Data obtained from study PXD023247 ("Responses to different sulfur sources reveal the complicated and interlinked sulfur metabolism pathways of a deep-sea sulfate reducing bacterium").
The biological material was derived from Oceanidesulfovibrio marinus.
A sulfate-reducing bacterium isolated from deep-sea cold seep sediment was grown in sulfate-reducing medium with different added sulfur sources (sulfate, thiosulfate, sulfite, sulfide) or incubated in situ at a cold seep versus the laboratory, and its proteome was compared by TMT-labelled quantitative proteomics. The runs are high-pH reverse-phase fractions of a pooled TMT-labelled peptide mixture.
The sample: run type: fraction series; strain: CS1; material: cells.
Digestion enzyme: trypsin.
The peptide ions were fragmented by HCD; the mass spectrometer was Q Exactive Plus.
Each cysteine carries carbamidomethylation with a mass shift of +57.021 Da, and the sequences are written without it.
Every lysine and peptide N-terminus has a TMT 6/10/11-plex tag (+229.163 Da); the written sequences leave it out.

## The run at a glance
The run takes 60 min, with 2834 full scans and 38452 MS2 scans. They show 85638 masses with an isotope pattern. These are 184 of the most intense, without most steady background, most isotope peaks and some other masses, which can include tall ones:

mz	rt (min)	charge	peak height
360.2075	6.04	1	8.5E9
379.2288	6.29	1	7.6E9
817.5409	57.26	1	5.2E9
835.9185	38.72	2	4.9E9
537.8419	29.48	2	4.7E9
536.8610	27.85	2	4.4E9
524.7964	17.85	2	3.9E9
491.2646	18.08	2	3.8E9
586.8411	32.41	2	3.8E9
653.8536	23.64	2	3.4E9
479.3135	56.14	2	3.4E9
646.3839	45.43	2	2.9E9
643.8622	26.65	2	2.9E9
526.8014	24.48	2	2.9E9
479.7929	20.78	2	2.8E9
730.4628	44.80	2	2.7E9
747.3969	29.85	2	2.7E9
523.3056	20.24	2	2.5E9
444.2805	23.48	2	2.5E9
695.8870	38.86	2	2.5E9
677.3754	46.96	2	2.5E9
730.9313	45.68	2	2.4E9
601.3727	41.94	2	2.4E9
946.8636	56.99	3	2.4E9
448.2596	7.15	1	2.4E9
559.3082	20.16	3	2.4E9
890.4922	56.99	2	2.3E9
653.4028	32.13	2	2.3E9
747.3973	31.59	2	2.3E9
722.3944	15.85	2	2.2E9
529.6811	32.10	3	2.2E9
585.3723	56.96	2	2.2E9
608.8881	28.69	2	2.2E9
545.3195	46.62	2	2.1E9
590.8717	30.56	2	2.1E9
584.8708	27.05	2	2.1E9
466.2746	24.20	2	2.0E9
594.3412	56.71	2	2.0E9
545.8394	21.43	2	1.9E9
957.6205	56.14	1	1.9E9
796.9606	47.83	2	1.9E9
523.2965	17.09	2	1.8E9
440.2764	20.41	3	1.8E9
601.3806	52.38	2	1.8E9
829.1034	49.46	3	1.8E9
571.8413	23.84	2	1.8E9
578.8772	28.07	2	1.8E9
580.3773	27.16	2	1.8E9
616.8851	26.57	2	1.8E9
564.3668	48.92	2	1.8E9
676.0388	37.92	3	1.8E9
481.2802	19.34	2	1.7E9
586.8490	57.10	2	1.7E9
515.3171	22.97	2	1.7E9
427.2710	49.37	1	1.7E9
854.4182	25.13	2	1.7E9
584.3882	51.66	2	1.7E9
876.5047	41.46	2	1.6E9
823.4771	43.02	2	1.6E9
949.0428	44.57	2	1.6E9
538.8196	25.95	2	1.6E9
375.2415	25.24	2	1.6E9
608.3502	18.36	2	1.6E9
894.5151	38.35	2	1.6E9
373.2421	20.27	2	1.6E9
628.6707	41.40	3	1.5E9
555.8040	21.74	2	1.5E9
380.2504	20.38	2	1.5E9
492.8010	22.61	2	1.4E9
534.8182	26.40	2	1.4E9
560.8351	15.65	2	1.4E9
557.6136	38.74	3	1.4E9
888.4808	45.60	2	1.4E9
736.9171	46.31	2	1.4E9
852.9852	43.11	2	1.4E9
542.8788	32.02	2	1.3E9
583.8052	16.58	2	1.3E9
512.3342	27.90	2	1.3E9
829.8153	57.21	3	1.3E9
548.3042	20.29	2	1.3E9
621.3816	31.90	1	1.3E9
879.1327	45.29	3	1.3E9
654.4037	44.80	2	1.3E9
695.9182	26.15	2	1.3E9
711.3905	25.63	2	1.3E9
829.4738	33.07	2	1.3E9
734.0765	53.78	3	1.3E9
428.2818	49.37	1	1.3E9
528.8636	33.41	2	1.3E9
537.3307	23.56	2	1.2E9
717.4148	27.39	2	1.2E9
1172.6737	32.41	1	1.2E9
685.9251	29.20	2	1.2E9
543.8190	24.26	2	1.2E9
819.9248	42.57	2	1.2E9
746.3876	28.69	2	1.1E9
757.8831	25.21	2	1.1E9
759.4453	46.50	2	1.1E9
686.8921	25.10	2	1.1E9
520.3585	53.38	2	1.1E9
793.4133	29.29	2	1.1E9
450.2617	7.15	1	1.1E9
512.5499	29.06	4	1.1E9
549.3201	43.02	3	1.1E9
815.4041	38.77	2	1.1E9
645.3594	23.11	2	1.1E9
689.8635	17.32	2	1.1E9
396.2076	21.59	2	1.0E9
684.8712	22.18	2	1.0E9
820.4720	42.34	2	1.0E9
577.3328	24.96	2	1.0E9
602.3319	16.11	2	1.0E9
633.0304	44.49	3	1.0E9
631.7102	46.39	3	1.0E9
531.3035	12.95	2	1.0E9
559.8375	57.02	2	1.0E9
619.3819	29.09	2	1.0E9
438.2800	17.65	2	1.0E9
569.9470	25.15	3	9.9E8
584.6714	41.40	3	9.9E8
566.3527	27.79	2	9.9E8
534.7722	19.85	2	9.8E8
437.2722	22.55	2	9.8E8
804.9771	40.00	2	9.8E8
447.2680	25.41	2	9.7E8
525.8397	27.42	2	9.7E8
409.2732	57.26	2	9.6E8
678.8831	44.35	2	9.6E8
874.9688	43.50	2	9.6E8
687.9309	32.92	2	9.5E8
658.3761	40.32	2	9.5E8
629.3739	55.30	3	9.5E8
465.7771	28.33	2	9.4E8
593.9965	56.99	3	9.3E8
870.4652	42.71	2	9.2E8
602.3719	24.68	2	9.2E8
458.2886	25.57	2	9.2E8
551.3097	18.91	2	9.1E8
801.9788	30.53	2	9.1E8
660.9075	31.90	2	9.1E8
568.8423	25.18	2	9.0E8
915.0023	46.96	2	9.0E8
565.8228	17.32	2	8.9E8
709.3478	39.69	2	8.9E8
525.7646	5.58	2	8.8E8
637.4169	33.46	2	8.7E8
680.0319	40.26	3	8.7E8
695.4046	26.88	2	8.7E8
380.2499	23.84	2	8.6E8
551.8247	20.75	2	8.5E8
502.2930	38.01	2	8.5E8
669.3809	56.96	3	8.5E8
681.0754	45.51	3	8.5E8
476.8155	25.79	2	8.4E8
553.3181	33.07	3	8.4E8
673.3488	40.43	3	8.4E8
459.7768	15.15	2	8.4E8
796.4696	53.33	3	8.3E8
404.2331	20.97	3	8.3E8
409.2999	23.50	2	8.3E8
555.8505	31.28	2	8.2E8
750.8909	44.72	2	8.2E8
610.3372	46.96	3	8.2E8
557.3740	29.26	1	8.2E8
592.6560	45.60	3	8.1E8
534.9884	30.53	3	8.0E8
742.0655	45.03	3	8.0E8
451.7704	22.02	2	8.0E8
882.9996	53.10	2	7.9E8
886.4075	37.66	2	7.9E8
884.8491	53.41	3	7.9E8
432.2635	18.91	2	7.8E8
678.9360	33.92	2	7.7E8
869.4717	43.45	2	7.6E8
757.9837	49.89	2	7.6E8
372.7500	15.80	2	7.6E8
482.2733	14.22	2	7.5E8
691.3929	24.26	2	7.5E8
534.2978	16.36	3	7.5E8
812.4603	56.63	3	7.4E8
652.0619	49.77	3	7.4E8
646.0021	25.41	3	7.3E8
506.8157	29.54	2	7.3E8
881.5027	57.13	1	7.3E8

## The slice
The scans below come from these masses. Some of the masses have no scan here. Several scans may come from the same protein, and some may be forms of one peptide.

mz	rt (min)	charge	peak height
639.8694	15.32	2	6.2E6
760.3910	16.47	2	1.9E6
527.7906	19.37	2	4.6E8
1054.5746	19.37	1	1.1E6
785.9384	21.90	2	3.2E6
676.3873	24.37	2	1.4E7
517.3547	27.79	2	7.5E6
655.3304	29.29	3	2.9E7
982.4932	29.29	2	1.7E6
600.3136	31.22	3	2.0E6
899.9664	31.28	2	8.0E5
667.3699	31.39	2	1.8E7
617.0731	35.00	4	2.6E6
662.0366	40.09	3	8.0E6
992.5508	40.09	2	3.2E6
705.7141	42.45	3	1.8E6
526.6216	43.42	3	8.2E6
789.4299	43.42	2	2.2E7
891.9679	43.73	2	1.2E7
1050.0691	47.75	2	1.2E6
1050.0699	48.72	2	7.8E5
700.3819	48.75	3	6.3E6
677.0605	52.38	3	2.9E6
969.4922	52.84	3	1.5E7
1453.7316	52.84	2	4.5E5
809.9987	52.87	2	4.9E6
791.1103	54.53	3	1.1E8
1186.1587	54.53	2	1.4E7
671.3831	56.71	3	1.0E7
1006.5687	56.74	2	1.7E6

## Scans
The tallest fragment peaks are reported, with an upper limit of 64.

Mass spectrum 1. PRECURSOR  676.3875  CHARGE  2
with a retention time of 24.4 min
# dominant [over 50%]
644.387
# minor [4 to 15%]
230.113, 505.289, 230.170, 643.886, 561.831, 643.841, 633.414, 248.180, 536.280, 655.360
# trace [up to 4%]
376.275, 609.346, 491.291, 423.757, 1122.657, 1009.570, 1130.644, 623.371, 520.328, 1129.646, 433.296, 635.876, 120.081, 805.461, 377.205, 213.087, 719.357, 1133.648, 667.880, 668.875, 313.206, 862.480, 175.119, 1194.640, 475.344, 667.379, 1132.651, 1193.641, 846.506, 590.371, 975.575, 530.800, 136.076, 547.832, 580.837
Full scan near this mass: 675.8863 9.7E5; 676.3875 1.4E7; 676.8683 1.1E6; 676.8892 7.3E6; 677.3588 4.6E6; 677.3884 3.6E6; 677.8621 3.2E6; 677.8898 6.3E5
Match: M(+15.99)LNDISGK [0.90]
From: 4-hydroxythreonine-4-phosphate dehydrogenase (E8L03_03245, A0ABX6NBN6)
Peak labels: y1 376.28 | y2 433.30 | y3 520.33 | y4 633.41 | y6 862.48 | b1 377.21 | b4 719.36 | b4-CH4SO 655.36 | precursor-CH4SO 2+ 644.39 | precursor-H2O 2+ 667.38 | tag ion 230.17 | precursor-H2O 2+ iso1 667.88

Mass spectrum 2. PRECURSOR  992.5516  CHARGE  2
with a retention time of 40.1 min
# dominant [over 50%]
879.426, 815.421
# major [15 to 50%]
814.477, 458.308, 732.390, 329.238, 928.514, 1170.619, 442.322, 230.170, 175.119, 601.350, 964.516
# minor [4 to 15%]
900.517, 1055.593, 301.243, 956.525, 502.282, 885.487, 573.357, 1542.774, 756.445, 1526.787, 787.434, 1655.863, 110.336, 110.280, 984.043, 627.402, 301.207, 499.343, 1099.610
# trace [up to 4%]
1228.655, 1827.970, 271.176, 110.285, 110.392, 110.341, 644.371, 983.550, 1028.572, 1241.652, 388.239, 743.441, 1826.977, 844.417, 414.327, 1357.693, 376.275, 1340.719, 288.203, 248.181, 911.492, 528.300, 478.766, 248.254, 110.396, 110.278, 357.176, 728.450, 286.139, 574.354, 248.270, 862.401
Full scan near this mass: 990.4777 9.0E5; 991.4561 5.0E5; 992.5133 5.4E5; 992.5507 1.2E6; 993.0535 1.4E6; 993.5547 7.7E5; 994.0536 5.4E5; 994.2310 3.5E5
Match: VIGQEEAVN(+0.98)AVADAVIR [0.99]
From: Chaperone protein ClpB (clpB, A0ABX6NDD3)
Peak labels: y1 175.12 | y2 288.20 | y4 458.31 | y6 644.37 | y7 743.44 | y8 814.48 | y10 1028.57 | y11 1099.61 | y12 1228.66 | y13 1357.69 | y15 1542.77 | y16 1655.86 | b1 329.24 | b2 442.32 | b3 499.34 | b4 627.40 | b5 756.45 | b6 885.49 | b7 956.53 | b8 1055.59 | b9 1170.62 | b10 1241.65 | b11 1340.72 | b13 1526.79 | y2-NH3 271.18 | y9-H2O 911.49 | a1 301.24 | a2 414.33 | a5 728.45 | precursor-H2O 2+ 983.55 | precursor-NH3 2+ 984.04 | int AVN(+0.98) 286.14 | int AVN(+0.98)A 357.18 | tag ion 230.17

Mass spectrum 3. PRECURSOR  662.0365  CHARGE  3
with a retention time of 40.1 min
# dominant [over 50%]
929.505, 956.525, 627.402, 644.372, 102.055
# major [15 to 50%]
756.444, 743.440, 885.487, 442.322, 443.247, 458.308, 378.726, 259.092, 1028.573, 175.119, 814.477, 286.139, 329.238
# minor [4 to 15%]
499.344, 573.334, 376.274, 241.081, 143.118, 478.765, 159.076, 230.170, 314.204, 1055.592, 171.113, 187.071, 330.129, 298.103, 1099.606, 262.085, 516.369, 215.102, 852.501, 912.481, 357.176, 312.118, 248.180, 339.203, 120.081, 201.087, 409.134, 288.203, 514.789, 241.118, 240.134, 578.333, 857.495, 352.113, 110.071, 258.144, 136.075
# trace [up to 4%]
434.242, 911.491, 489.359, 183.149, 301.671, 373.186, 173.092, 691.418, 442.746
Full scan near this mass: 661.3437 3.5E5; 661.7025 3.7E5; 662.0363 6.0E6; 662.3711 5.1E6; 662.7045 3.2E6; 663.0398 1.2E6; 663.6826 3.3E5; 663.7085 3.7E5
The same neutral mass as scan 2, at another charge and at about the same time. The peaks in common include that scan's y1, y2, y4, y6, y7, y8, y10 and y11.
Match: VIGQEEAVN(+0.98)AVADAVIR [0.99]
From: Chaperone protein ClpB (clpB, A0ABX6NDD3)
Peak labels: y1 175.12 | y2 288.20 | y4 458.31 | y5 573.33 | y6 644.37 | y7 743.44 | y8 814.48 | y9 929.51 | y10 1028.57 | y10 2+ 514.79 | y11 1099.61 | b1 329.24 | b2 442.32 | b3 499.34 | b4 627.40 | b5 756.44 | b6 885.49 | b7 956.53 | b8 1055.59 | y9-H2O 911.49 | y9-NH3 912.48 | a6 857.50 | int IG-CO 143.12 | int N(+0.98)A-CO 159.08 | int IG 171.11 | int EA-CO 173.09 | int N(+0.98)A 187.07 | int EA 201.09 | int VN(+0.98) 215.10 | int EE-H2O 241.08 | int EE 259.09 | int AVN(+0.98) 286.14 | int EEA-H2O 312.12 | int EEA 330.13 | int AVN(+0.98)A 357.18 | imm(E) 102.06 | tag ion 230.17

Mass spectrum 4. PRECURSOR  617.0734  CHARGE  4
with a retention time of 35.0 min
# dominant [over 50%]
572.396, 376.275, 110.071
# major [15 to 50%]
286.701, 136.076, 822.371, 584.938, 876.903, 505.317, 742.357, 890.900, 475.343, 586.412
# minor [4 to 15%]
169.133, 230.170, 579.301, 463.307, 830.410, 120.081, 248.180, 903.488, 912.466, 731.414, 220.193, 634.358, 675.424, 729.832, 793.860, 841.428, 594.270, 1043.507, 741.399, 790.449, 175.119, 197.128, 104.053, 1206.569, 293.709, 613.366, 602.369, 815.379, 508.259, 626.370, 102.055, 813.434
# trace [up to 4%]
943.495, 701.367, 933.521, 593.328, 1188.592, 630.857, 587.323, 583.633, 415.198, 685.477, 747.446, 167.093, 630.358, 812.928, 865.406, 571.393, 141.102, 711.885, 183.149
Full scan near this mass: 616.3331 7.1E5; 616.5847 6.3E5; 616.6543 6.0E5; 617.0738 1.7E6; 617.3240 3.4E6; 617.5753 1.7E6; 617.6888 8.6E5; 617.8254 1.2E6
Match: YDAYVAMYHDQGHIPVK [0.99]
From: 4-hydroxythreonine-4-phosphate dehydrogenase (E8L03_03245, A0ABX6NBN6)
Peak labels: y1 376.28 | y2 475.34 | y3 572.40 | y3 2+ 286.70 | y4 685.48 | y9 2+ 630.36 | y10 2+ 711.89 | y12 2+ 812.93 | b2 508.26 | b3 579.30 | b4 742.36 | b5 841.43 | b6 912.47 | b7 1043.51 | b8 1206.57 | b10 2+ 729.83 | b11 2+ 793.86 | b12 2+ 822.37 | b13 2+ 890.90 | b13 3+ 594.27 | a5 813.43 | int PV-CO 169.13 | int PV 197.13 | imm(M) 104.05 | imm(H) 110.07 | imm(Y) 136.08 | tag ion 230.17 | y9 2+ iso1 630.86

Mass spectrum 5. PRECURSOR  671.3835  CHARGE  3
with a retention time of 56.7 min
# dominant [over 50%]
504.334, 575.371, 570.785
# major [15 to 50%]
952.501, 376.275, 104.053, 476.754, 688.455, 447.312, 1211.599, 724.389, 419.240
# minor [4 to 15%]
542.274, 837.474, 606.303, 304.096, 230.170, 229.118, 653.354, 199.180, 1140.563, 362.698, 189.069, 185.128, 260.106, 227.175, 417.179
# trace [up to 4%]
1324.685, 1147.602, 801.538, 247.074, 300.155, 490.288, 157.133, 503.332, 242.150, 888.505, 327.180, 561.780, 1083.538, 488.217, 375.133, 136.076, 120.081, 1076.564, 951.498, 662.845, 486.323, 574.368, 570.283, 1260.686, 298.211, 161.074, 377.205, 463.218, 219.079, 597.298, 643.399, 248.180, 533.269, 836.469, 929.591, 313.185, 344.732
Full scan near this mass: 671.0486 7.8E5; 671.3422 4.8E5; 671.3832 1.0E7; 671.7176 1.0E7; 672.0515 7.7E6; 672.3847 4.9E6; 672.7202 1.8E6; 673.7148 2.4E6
Match: M(+15.99)IYALDMGALIAGAK [0.99]
From: Chaperone protein ClpB (clpB, A0ABX6NDD3)
Peak labels: y1 376.28 | y2 447.31 | y3 504.33 | y4 575.37 | y5 688.46 | y5 2+ 344.73 | y6 801.54 | y8 929.59 | b1 377.21 | b2 490.29 | b3 653.35 | b4 724.39 | b5 837.47 | b6 952.50 | b7 1083.54 | b8 1140.56 | b9 1211.60 | b10 1324.69 | y3-H2O 486.32 | b6-CH4SO 888.51 | b8-CH4SO 1076.56 | b9-CH4SO 1147.60 | b10-CH4SO 1260.69 | int AL-CO 157.13 | int MG-CO 161.07 | int AL 185.13 | int MG 189.07 | int LI-CO 199.18 | int DM-CO 219.08 | int LI 227.18 | int LD 229.12 | int GAL 242.15 | int DM 247.07 | int MGA 260.11 | int ALI 298.21 | int ALD 300.16 | int DMG 304.10 | int IAGA 313.19 | int DMGA 375.13 | int LDMG 417.18 | int YALD 463.22 | imm(M) 104.05 | imm(Y) 136.08 | tag ion 230.17

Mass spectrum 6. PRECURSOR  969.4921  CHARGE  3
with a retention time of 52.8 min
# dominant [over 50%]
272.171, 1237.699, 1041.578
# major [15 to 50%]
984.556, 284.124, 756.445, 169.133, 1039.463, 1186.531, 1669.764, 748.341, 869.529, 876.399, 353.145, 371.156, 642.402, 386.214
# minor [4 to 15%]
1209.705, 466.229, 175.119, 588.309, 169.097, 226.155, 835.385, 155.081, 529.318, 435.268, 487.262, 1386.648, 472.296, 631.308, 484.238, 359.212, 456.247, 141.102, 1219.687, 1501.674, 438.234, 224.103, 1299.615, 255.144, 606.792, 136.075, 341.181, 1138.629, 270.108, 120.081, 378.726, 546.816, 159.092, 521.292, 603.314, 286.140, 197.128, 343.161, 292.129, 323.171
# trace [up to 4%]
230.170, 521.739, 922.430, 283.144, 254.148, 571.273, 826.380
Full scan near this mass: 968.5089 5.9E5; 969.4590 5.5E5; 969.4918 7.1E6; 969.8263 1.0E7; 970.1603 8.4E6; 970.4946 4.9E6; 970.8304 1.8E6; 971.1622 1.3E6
Match: ELGLNIDGPVPADSLFYQCTTNPR [0.99]
From: 4-hydroxythreonine-4-phosphate dehydrogenase (E8L03_03245, A0ABX6NBN6)
Peak labels: y1 175.12 | y2 272.17 | y3 386.21 | y4 487.26 | y5 588.31 | y6 748.34 | y7 876.40 | y8 1039.46 | y9 1186.53 | y10 1299.62 | y11 1386.65 | y12 1501.67 | y14 1669.76 | y14 2+ 835.39 | b1 359.21 | b2 472.30 | b3 529.32 | b4 642.40 | b5 756.45 | b6 869.53 | b7 984.56 | b8 1041.58 | b9 1138.63 | b10 1237.70 | y2-NH3 255.14 | y14-H2O 2+ 826.38 | b10-H2O 1219.69 | a10 1209.71 | int PA-CO 141.10 | int GP 155.08 | int PA 169.10 | int PV-CO 169.13 | int PV 197.13 | int GPV 254.15 | int DGP 270.11 | int PAD 284.12 | int IDG 286.14 | int YQ 292.13 | int NID 343.16 | int PADS 371.16 | int LNID 456.25 | int PADSL 484.24 | int PADSLF 631.31 | imm(F) 120.08 | imm(Y) 136.08 | tag ion 230.17

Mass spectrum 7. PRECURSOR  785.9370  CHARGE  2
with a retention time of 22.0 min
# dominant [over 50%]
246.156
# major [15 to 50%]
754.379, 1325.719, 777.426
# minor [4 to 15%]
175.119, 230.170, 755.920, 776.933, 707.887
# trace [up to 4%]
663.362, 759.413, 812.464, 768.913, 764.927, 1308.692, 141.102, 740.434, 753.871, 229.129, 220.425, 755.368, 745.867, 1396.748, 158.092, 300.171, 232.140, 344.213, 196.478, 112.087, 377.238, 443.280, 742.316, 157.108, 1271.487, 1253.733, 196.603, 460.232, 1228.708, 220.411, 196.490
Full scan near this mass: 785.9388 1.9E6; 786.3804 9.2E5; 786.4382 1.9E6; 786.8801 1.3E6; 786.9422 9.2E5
Match: NVCRPLAIGDAR [0.60] or none of these [0.40]
From: 4-hydroxythreonine-4-phosphate dehydrogenase (E8L03_03245, A0ABX6NBN6), if the peptide is right
Peak labels: y1 175.12 | y2 246.16 | y8 812.46 | b1 344.21 | b2 443.28 | b4 759.41 | b10 1325.72 | b10 2+ 663.36 | b11 1396.75 | y1-H2O 157.11 | y1-NH3 158.09 | y2-NH3 229.13 | b10-NH3 1308.69 | precursor-H2O 2+ 776.93 | precursor-NH3 2+ 777.43 | imm(R-NH3) 112.09 | tag ion 230.17

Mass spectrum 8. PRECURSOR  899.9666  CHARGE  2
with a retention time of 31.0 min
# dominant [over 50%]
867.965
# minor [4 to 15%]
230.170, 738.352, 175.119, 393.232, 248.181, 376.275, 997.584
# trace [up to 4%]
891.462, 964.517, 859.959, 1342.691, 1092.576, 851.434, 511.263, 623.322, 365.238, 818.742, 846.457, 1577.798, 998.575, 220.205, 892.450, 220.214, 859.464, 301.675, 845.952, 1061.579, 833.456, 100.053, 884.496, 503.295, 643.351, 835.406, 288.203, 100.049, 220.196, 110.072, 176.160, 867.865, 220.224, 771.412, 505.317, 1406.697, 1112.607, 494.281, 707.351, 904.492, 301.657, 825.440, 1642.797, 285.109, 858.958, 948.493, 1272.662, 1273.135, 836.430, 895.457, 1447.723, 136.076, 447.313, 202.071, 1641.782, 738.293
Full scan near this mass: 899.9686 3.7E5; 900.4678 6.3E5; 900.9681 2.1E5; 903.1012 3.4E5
Match: YTEDIIQGM(+15.99)SQIR [0.99]
From: HAMP domain-containing protein (E8L03_09115, A0ABX6NFK4)
Peak labels: y1 175.12 | y2 288.20 | y4 503.30 | y6 707.35 | y7 835.41 | y8 948.49 | y9 1061.58 | y12 1406.70 | b1 393.23 | b2 494.28 | b3 623.32 | b4 738.35 | b5 851.43 | b6 964.52 | b7 1092.58 | y6-CH4SO 643.35 | y7-CH4SO 771.41 | y8-CH4SO 884.50 | y9-CH4SO 997.58 | y10-CH4SO 1112.61 | y12-CH4SO 1342.69 | b11-CH4SO 1447.72 | a1 365.24 | precursor-CH4SO 2+ 867.97 | imm(Y) 136.08 | tag ion 230.17

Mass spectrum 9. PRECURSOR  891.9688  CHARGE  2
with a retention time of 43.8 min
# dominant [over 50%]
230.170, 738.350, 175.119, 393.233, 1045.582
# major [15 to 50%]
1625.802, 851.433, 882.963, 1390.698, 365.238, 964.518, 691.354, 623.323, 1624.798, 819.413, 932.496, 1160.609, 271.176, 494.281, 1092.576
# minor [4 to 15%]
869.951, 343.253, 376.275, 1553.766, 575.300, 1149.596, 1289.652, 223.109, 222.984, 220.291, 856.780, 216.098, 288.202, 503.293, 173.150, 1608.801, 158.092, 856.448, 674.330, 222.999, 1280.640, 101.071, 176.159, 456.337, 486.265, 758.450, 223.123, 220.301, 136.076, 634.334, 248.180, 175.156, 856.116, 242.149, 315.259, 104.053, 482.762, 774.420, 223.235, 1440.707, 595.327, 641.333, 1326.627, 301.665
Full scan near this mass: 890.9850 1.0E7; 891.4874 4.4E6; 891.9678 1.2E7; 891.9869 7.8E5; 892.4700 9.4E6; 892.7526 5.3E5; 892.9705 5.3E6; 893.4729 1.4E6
Against scan 8, the neutral mass is about 16.00 Da lighter. Shared peaks include that scan's b3, b4, b5, b6, b7, y1, y2 and y4. Moved by the same mass: scan 8's y6 to 691.35, y7 to 819.41, y8 to 932.50, y9 to 1045.58, y12 to 1390.70.
Match: YTEDIIQGMSQIR [0.99]
From: HAMP domain-containing protein (E8L03_09115, A0ABX6NFK4)
Peak labels: y1 175.12 | y2 288.20 | y4 503.29 | y5 634.33 | y6 691.35 | y7 819.41 | y8 932.50 | y9 1045.58 | y10 1160.61 | y11 1289.65 | y12 1390.70 | b1 393.23 | b2 494.28 | b3 623.32 | b4 738.35 | b5 851.43 | b6 964.52 | b7 1092.58 | b8 1149.60 | b9 1280.64 | b12 1608.80 | y1-NH3 158.09 | y2-NH3 271.18 | y4-NH3 486.27 | y6-NH3 674.33 | a1 365.24 | a3 595.33 | precursor-H2O 2+ 882.96 | int SQ 216.10 | int IQ 242.15 | imm(Q) 101.07 | imm(M) 104.05 | imm(Y) 136.08 | tag ion 230.17

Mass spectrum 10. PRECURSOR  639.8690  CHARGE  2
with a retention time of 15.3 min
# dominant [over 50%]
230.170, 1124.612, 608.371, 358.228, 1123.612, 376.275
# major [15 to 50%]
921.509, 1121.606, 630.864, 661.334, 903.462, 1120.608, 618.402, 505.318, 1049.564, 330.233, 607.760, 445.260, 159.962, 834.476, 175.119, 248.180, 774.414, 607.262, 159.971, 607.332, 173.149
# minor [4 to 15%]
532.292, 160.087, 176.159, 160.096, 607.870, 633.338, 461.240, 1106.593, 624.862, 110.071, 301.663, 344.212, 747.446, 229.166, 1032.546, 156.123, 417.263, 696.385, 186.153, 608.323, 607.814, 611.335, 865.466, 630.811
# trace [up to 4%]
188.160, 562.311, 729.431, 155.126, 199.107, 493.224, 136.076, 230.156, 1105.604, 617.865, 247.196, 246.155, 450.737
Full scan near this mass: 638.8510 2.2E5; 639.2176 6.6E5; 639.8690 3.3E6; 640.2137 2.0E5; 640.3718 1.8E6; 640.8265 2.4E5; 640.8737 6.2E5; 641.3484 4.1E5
Match: QSSEIEK [0.99]
From: Uncharacterized protein (E8L03_10545, A0ABX6NGD6)
Peak labels: y1 376.28 | y2 505.32 | y3 618.40 | y4 747.45 | y5 834.48 | y6 921.51 | b1 358.23 | b2 445.26 | b3 532.29 | b4 661.33 | b5 774.41 | b6 903.46 | y4-H2O 729.43 | a1 330.23 | a2 417.26 | a4 633.34 | precursor-H2O 2+ 630.86 | tag ion 230.17

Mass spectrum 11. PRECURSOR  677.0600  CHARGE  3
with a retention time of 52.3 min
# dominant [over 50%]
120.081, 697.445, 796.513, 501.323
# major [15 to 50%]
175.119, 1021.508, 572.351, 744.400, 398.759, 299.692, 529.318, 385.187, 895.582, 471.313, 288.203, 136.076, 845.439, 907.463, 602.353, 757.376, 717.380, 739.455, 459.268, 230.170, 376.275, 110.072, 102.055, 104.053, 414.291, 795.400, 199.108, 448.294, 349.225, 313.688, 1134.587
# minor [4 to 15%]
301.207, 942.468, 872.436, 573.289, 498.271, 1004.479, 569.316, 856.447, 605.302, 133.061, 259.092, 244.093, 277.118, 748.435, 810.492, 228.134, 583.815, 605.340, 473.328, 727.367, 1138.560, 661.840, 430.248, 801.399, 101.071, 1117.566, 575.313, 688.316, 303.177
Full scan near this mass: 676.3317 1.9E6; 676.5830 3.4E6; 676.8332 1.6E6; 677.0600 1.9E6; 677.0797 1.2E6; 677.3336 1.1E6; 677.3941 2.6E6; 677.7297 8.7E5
Match: TGIPVVVLNYGDLGVQR [0.99]
From: Iron ABC transporter substrate-binding protein (E8L03_11690, A0ABX6NG08)
Peak labels: y1 175.12 | y2 303.18 | y4 459.27 | y5 572.35 | y7 744.40 | y8 907.46 | y9 1021.51 | y10 1134.59 | b3 501.32 | b5 697.45 | b6 796.51 | b7 895.58 | y7-NH3 727.37 | y9-NH3 1004.48 | y10-NH3 1117.57 | a3 473.33 | imm(Q) 101.07 | imm(Y) 136.08 | tag ion 230.17

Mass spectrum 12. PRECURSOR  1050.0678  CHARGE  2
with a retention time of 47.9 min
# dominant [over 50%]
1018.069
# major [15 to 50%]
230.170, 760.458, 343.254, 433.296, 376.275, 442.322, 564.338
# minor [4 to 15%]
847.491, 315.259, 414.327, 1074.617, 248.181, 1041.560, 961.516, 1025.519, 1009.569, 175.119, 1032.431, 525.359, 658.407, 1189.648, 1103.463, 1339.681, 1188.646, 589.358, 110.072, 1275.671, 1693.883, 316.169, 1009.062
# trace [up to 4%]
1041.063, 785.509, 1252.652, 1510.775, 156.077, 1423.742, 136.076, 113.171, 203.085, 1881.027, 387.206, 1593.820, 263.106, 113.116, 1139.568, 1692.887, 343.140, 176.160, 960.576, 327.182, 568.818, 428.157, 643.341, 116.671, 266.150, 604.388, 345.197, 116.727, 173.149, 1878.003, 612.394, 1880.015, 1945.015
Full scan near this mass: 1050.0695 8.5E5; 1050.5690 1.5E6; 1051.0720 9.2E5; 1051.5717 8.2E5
Match: IVM(+15.99)SSFDNLSPVMGK [0.99]
From: Uncharacterized protein (E8L03_10545, A0ABX6NGD6)
Peak labels: y1 376.28 | y2 433.30 | y3 564.34 | y5 760.46 | y6 847.49 | y7 960.58 | y8 1074.62 | y9 1189.65 | y11 1423.74 | y12 1510.78 | b1 343.25 | b2 442.32 | b3 589.36 | b7 1025.52 | b8 1139.57 | b9 1252.65 | b10 1339.68 | y13-CH4SO 1593.82 | y14-CH4SO 1692.89 | b3-CH4SO 525.36 | b4-CH4SO 612.39 | b7-CH4SO 961.52 | b9-CH4SO 1188.65 | b10-CH4SO 1275.67 | a1 315.26 | a2 414.33 | precursor-CH4SO 2+ 1018.07 | precursor-H2O 2+ 1041.06 | precursor-NH3 2+ 1041.56 | tag ion 230.17 | y14-CH4SO iso1 1693.88

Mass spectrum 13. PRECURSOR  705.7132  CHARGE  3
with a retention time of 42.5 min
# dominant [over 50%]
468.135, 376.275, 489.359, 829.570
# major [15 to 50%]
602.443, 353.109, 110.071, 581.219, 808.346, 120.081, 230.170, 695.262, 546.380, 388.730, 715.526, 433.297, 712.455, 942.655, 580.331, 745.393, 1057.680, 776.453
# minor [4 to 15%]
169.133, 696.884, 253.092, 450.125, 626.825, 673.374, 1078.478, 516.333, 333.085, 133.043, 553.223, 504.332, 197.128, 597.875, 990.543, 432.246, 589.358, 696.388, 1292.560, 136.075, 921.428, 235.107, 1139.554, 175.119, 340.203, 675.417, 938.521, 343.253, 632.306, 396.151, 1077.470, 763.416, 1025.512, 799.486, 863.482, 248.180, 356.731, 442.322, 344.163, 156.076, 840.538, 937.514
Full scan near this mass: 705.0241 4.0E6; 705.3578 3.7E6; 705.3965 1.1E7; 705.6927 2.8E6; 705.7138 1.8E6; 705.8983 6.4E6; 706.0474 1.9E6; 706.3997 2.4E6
Relative to scan 12, the neutral mass is about 16.00 Da heavier. Shared peaks include that scan's b1, b2, b3, b7, b8, y1 and y2. Moved by the same mass: scan 12's y3 to 580.33, y5 to 776.45, y6 to 863.48.
Match: IVM(+15.99)SSFDNLSPVM(+15.99)GK [0.99]
From: Uncharacterized protein (E8L03_10545, A0ABX6NGD6)
Peak labels: y1 376.28 | y2 433.30 | y3 580.33 | y4 2+ 340.20 | y5 776.45 | y5 2+ 388.73 | y6 863.48 | y6 2+ 432.25 | b1 343.25 | b2 442.32 | b3 589.36 | b5 763.42 | b7 1025.51 | b8 1139.55 | y3-CH4SO 516.33 | y5-CH4SO 712.46 | y5-CH4SO 2+ 356.73 | y6-CH4SO 799.49 | int PVM(+15.99) 344.16 | imm(F) 120.08 | tag ion 230.17
Probably mixed in: TDEGLCGDVDFEGLK, charge 3, m/z 705.02; its peaks: y2 489.36 | y3 546.38 | b4 632.31 | b5 745.39 | y6 937.51 | b8 1077.47

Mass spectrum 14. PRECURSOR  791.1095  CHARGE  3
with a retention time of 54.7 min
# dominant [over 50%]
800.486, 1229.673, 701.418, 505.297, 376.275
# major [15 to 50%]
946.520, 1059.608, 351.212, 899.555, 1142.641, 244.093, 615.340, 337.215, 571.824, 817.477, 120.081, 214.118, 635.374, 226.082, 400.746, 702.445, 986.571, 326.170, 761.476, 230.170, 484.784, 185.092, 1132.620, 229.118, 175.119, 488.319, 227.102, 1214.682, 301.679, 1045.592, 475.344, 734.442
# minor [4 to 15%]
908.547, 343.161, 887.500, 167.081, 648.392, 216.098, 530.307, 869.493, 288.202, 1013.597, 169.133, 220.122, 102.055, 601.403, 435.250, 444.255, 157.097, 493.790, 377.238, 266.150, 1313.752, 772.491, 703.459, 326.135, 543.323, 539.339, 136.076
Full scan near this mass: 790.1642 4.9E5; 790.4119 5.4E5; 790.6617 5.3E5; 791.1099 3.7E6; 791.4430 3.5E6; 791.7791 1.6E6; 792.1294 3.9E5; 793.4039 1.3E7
Match: FQPVVVNEPSVEDTISILR [0.99]
From: Chaperone protein ClpB (clpB, A0ABX6NDD3)
Peak labels: y1 175.12 | y2 288.20 | y4 488.32 | y5 601.40 | y6 702.45 | y7 817.48 | y8 946.52 | y9 1045.59 | y10 1132.62 | y11 1229.67 | y11 2+ 615.34 | b1 377.24 | b2 505.30 | b4 701.42 | b5 800.49 | b6 899.56 | b7 1013.60 | b8 1142.64 | a5 772.49 | int PS-CO 157.10 | int PS-H2O 167.08 | int PS 185.09 | int VN 214.12 | int NE-CO 216.10 | int NE-H2O 226.08 | int EP 227.10 | int VE 229.12 | int NE 244.09 | int VNE 343.16 | imm(E) 102.06 | imm(F) 120.08 | tag ion 230.17

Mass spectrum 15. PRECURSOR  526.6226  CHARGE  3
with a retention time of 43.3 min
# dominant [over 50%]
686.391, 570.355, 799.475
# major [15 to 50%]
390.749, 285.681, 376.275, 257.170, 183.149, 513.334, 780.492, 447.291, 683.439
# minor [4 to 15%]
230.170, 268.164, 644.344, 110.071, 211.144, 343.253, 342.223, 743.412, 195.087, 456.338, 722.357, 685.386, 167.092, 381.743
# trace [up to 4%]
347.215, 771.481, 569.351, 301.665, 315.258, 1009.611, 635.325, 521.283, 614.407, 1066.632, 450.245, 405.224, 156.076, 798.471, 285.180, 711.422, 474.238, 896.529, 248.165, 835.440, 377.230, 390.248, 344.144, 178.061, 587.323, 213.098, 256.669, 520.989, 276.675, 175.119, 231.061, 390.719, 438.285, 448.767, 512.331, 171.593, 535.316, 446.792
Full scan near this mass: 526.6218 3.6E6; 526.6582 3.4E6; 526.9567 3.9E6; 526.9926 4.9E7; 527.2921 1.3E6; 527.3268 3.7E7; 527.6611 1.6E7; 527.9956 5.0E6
Match: DELGVLSNAFQR [0.90]
From: HAMP domain-containing protein (E8L03_09115, A0ABX6NFK4)
Peak labels: y1 175.12 | y3 450.25 | y4 521.28 | y5 635.33 | y6 722.36 | y7 835.44 | b2 474.24 | b3 587.32 | b4 644.34 | b5 743.41 | tag ion 230.17

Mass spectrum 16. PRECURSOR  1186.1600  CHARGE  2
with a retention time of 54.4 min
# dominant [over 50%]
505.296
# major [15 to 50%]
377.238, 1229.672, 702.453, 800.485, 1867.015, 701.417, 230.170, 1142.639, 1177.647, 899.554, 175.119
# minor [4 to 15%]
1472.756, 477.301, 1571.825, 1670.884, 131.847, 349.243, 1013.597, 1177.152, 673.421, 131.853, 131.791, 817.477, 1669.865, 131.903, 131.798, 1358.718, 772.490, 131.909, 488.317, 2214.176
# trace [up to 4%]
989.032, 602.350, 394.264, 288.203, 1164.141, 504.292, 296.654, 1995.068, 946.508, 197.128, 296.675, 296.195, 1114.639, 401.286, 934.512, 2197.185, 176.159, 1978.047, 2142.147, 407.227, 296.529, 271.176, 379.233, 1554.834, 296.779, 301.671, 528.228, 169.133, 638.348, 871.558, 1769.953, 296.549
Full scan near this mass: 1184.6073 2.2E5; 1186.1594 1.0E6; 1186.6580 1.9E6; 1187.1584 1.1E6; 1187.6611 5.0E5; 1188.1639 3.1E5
The same neutral mass as scan 14, at another charge and at about the same time. Recurring here: scan 14's b7, b8, y1, y2, y4, y6, y7 and y11.
Match: FQPVVVNEPSVEDTISILR [0.99]
From: Chaperone protein ClpB (clpB, A0ABX6NDD3)
Peak labels: y1 175.12 | y2 288.20 | y3 401.29 | y4 488.32 | y6 702.45 | y7 817.48 | y11 1229.67 | y12 1358.72 | y13 1472.76 | y14 1571.83 | y15 1670.88 | y16 1769.95 | y17 1867.02 | y18 1995.07 | b1 377.24 | b2 505.30 | b3 602.35 | b4 701.42 | b5 800.49 | b6 899.55 | b7 1013.60 | b8 1142.64 | b12 1554.83 | b13 1669.87 | b18 2197.19 | y2-NH3 271.18 | y18-NH3 1978.05 | y18-H2O 2+ 989.03 | a1 349.24 | a2 477.30 | a4 673.42 | a5 772.49 | a6 871.56 | a8 1114.64 | precursor-H2O 2+ 1177.15 | precursor-NH3 2+ 1177.65 | int PV-CO 169.13 | int PV 197.13 | int PVV 296.20 | int PSVED 528.23 | int PVVVNE 638.35 | tag ion 230.17

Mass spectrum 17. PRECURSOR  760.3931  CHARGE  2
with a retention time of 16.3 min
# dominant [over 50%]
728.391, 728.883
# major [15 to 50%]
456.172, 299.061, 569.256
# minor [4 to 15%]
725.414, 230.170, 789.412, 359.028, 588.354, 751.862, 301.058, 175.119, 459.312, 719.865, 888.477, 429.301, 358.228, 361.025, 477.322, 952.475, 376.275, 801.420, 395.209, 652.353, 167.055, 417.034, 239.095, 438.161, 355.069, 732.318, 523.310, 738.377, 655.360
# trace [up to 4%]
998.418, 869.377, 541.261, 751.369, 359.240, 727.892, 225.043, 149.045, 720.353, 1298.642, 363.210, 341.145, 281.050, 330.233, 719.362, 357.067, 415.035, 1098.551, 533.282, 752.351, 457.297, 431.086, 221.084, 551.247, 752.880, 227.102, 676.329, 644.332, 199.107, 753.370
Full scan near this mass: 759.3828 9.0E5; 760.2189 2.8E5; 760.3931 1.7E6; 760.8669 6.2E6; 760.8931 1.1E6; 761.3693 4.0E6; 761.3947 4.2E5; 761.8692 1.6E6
Match: QVM(+15.99)DNAQEALR [0.90]
From: HAMP domain-containing protein (E8L03_09115, A0ABX6NFK4)
Peak labels: y1 175.12 | y3 359.24 | y7 801.42 | b1 358.23 | b2 457.30 | b4 719.36 | y10-CH4SO 1098.55 | b4-CH4SO 655.36 | a1 330.23 | a2 429.30 | precursor-CH4SO 2+ 728.39 | tag ion 230.17

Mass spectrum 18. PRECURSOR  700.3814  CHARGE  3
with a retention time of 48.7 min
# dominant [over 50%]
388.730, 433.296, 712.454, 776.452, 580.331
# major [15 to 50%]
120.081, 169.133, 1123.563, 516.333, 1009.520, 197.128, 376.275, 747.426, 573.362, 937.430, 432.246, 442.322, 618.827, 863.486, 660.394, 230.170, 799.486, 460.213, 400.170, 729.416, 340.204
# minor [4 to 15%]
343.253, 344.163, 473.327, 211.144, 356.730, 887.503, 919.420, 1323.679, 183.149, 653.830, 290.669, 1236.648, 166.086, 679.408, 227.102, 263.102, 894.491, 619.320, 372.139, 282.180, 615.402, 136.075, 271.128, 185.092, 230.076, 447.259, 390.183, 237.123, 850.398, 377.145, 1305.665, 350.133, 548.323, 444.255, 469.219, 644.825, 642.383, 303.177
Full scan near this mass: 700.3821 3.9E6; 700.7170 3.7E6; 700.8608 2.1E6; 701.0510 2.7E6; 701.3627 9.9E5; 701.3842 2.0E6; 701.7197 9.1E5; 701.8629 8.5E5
Same neutral mass as scan 12, in a different charge state. A modification may sit on another residue here, which would move the fragments between the two sites. Recurring here: that scan's b1, b2, y1 and y2.
Match: IVMSSFDNLSPVM(+15.99)GK [0.99]
From: Uncharacterized protein (E8L03_10545, A0ABX6NGD6)
Peak labels: y1 376.28 | y2 433.30 | y3 580.33 | y3 2+ 290.67 | y4 2+ 340.20 | y5 776.45 | y5 2+ 388.73 | y6 863.49 | y6 2+ 432.25 | b1 343.25 | b2 442.32 | b3 573.36 | b4 660.39 | b5 747.43 | b6 894.49 | b7 1009.52 | b8 1123.56 | b9 1236.65 | b10 1323.68 | y3-CH4SO 516.33 | y4-CH4SO 615.40 | y5-CH4SO 712.45 | y5-CH4SO 2+ 356.73 | y6-CH4SO 799.49 | b4-H2O 642.38 | b5-H2O 729.42 | b10-H2O 1305.67 | int PV-CO 169.13 | int SP 185.09 | int PV 197.13 | int DN 230.08 | int FD 263.10 | int PVM(+15.99) 344.16 | int SFD 350.13 | int FDN 377.15 | imm(F) 120.08 | tag ion 230.17

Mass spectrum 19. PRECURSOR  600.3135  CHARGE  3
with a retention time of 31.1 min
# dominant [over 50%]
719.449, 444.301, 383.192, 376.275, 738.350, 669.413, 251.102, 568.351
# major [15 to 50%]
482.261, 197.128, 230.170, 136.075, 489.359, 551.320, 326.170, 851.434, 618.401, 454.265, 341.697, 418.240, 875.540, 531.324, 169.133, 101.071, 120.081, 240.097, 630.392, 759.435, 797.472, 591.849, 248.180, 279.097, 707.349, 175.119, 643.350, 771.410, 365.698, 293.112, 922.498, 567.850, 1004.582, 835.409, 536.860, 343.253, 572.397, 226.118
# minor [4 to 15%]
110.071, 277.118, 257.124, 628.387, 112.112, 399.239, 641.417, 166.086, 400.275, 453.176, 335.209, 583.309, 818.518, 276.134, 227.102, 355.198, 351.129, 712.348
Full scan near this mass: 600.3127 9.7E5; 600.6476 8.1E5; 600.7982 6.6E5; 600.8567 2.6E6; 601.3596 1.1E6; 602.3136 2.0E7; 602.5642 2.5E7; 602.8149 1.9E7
The same neutral mass as scan 8, at another charge and at about the same time. Shared peaks include that scan's b4, b5, y1, y6 and y7.
Match: YTEDIIQGM(+15.99)SQIR [0.90]
From: HAMP domain-containing protein (E8L03_09115, A0ABX6NFK4)
Peak labels: y1 175.12 | y6 707.35 | y7 835.41 | b4 738.35 | b5 851.43 | y3-NH3 399.24 | y6-CH4SO 643.35 | y7-CH4SO 771.41 | imm(Q) 101.07 | imm(Y) 136.08 | tag ion 230.17

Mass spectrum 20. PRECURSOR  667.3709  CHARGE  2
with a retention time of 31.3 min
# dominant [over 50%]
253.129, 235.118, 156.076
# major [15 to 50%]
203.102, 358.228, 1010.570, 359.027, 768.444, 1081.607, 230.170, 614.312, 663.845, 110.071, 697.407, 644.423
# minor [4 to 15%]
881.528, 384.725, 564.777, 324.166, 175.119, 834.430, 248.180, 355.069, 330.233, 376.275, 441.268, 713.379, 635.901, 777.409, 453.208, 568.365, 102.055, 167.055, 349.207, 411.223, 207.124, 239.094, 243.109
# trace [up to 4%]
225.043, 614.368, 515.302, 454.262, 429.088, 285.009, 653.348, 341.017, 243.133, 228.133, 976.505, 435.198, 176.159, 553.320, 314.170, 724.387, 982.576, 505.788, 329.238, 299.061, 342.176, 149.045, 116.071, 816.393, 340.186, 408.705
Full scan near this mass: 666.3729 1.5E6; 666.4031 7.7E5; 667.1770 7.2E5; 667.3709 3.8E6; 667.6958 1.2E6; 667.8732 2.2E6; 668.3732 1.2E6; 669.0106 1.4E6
Match: QPLEAIEAPH [0.99]
From: HAMP domain-containing protein (E8L03_09115, A0ABX6NFK4)
Peak labels: y1 156.08 | y2 253.13 | y3 324.17 | y4 453.21 | y9 976.51 | b1 358.23 | b3 568.37 | b4 697.41 | b5 768.44 | b6 881.53 | b7 1010.57 | b8 1081.61 | y2-H2O 235.12 | y4-H2O 435.20 | a1 330.23 | a7 982.58 | int LE 243.13 | int LEA 314.17 | int PLE 340.19 | int PLEA 411.22 | int PLEAIE 653.35 | imm(E) 102.06 | imm(H) 110.07 | tag ion 230.17

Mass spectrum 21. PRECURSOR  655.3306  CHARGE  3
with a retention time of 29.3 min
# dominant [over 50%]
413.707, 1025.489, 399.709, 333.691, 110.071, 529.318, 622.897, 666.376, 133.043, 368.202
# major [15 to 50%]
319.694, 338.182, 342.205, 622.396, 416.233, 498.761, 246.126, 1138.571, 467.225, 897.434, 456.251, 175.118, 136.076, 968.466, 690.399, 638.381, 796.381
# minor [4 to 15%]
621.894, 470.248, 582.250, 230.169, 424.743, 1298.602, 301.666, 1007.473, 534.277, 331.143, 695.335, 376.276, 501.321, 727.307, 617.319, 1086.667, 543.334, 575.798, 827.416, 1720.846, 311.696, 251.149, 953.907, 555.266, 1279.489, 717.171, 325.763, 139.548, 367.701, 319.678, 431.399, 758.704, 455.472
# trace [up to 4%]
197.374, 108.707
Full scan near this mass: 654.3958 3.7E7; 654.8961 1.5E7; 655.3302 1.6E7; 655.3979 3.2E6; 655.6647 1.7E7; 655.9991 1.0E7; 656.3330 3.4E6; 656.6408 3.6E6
Match: GELHCIGATTLDEYR [0.99]
From: Chaperone protein ClpB (clpB, A0ABX6NDD3)
Peak labels: y1 175.12 | y2 338.18 | y3 467.23 | y4 582.25 | y5 695.34 | y6 796.38 | y7 897.43 | y8 968.47 | y9 1025.49 | y10 1138.57 | y11 1298.60 | b2 416.23 | b3 529.32 | b4 666.38 | b4 2+ 333.69 | b5 2+ 413.71 | b6 2+ 470.25 | b7 2+ 498.76 | b8 2+ 534.28 | y9-H2O 1007.47 | b9-H2O 2+ 575.80 | a3 501.32 | a4 638.38 | int LH 251.15 | int CIG 331.14 | imm(H) 110.07 | imm(C(cam)) 133.04 | imm(Y) 136.08 | tag ion 230.17
Probably mixed in: LAEFYEEEGDHENR, charge 3, m/z 656.31; its peaks: b3 543.33 | y4 555.27 | b4 690.40 | y6 727.31

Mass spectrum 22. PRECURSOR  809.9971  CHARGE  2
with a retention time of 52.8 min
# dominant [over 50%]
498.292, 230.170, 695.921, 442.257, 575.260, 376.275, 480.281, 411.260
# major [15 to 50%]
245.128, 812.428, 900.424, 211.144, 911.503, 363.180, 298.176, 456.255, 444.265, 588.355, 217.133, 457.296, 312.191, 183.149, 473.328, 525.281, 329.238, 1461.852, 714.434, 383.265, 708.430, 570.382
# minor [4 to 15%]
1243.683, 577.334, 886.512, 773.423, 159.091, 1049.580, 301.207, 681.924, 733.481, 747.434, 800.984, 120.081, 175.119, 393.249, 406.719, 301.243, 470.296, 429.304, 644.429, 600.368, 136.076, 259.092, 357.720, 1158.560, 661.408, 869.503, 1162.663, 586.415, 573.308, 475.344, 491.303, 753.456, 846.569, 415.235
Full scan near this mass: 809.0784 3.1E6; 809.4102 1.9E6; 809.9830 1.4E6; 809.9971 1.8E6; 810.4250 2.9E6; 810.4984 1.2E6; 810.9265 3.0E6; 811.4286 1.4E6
Match: VDETVLFKPL [0.99]
From: Chaperone protein ClpB (clpB, A0ABX6NDD3)
Peak labels: y3 586.42 | y4 733.48 | y5 846.57 | b1 329.24 | b2 444.27 | b3 573.31 | b5 773.42 | b6 886.51 | b8 2+ 695.92 | y2-H2O 211.14 | a1 301.24 | precursor-H2O 2+ 800.98 | imm(F) 120.08 | tag ion 230.17

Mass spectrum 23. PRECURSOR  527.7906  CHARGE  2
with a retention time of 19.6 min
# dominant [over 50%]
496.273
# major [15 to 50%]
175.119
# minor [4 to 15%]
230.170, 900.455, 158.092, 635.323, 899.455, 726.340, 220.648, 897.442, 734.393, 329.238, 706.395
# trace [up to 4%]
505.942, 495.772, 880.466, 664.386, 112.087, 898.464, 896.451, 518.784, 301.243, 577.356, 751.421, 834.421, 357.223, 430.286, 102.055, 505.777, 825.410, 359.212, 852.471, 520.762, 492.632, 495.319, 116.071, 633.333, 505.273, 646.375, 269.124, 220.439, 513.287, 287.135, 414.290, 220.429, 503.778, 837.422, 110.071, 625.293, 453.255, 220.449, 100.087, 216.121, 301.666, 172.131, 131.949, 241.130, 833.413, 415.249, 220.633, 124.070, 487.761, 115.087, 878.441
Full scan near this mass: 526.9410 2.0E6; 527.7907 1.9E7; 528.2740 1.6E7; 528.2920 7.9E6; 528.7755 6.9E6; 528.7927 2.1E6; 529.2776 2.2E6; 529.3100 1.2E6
Match: VTFSSER [0.99]
From: Uncharacterized protein (E8L03_10545, A0ABX6NGD6)
Peak labels: y1 175.12 | y5 625.29 | y6 726.34 | b1 329.24 | b2 430.29 | b3 577.36 | b4 664.39 | b5 751.42 | b6 880.47 | y1-NH3 158.09 | y2-NH3 287.14 | b4-H2O 646.38 | a1 301.24 | a6 852.47 | precursor-H2O 2+ 518.78 | imm(E) 102.06 | imm(R-NH3) 112.09 | tag ion 230.17

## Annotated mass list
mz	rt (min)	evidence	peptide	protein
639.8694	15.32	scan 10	QSSEIEK	Uncharacterized protein (A0ABX6NGD6)
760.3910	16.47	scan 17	QVM(+15.99)DNAQEALR	HAMP domain-containing protein (A0ABX6NFK4)
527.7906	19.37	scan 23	VTFSSER	Uncharacterized protein (A0ABX6NGD6)
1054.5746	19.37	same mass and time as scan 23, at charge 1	VTFSSER	Uncharacterized protein (A0ABX6NGD6)
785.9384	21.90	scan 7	NVCRPLAIGDAR (uncertain)	4-hydroxythreonine-4-phosphate dehydrogenase (A0ABX6NBN6), if the peptide is right
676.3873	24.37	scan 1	M(+15.99)LNDISGK	4-hydroxythreonine-4-phosphate dehydrogenase (A0ABX6NBN6)
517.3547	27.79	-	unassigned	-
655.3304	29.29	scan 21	GELHCIGATTLDEYR	clpB
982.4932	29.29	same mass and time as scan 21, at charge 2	GELHCIGATTLDEYR	clpB
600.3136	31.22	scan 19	YTEDIIQGM(+15.99)SQIR	HAMP domain-containing protein (A0ABX6NFK4)
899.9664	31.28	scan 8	YTEDIIQGM(+15.99)SQIR	HAMP domain-containing protein (A0ABX6NFK4)
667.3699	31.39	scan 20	QPLEAIEAPH	HAMP domain-containing protein (A0ABX6NFK4)
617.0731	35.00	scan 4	YDAYVAMYHDQGHIPVK	4-hydroxythreonine-4-phosphate dehydrogenase (A0ABX6NBN6)
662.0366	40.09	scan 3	VIGQEEAVN(+0.98)AVADAVIR	clpB
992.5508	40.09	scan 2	VIGQEEAVN(+0.98)AVADAVIR	clpB
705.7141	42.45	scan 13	IVM(+15.99)SSFDNLSPVM(+15.99)GK	Uncharacterized protein (A0ABX6NGD6)
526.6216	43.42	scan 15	DELGVLSNAFQR	HAMP domain-containing protein (A0ABX6NFK4)
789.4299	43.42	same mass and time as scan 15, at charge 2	DELGVLSNAFQR	HAMP domain-containing protein (A0ABX6NFK4)
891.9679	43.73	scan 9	YTEDIIQGMSQIR	HAMP domain-containing protein (A0ABX6NFK4)
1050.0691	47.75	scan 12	IVM(+15.99)SSFDNLSPVMGK	Uncharacterized protein (A0ABX6NGD6)
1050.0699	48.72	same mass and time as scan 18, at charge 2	IVMSSFDNLSPVM(+15.99)GK	Uncharacterized protein (A0ABX6NGD6)
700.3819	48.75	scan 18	IVMSSFDNLSPVM(+15.99)GK	Uncharacterized protein (A0ABX6NGD6)
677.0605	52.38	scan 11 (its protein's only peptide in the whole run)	TGIPVVVLNYGDLGVQR	Iron ABC transporter substrate-binding protein (A0ABX6NG08) (rests on one peptide)
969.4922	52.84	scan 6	ELGLNIDGPVPADSLFYQCTTNPR	4-hydroxythreonine-4-phosphate dehydrogenase (A0ABX6NBN6)
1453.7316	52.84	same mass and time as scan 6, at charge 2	ELGLNIDGPVPADSLFYQCTTNPR	4-hydroxythreonine-4-phosphate dehydrogenase (A0ABX6NBN6)
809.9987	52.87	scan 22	VDETVLFKPL	clpB
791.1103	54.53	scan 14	FQPVVVNEPSVEDTISILR	clpB
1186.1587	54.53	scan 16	FQPVVVNEPSVEDTISILR	clpB
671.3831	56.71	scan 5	M(+15.99)IYALDMGALIAGAK	clpB
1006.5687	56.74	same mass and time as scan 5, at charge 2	M(+15.99)IYALDMGALIAGAK	clpB

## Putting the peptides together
- Scans 1, 4 and 6: 3 peptides of 4-hydroxythreonine-4-phosphate dehydrogenase (E8L03_03245, A0ABX6NBN6). These scans cover residues 25-32 and 238-278 of its 335 residues. Scan 7 may belong here too.
- Scans 2, 3, 5, 14, 16, 21 and 22: 5 peptides of Chaperone protein ClpB (clpB, A0ABX6NDD3). These scans cover residues 241-255, 311-325, 338-356, 582-598 and 771-780 of its 884 residues.
- Scans 8, 9, 15, 17, 19 and 20: 4 peptides of HAMP domain-containing protein (E8L03_09115, A0ABX6NFK4). These scans cover residues 112-121, 245-256, 362-372 and 380-392 of its 582 residues.
- Scans 10, 12, 13, 18 and 23: 3 peptides of Uncharacterized protein (E8L03_10545, A0ABX6NGD6). These scans cover residues 10-31 and 337-343 of its 387 residues.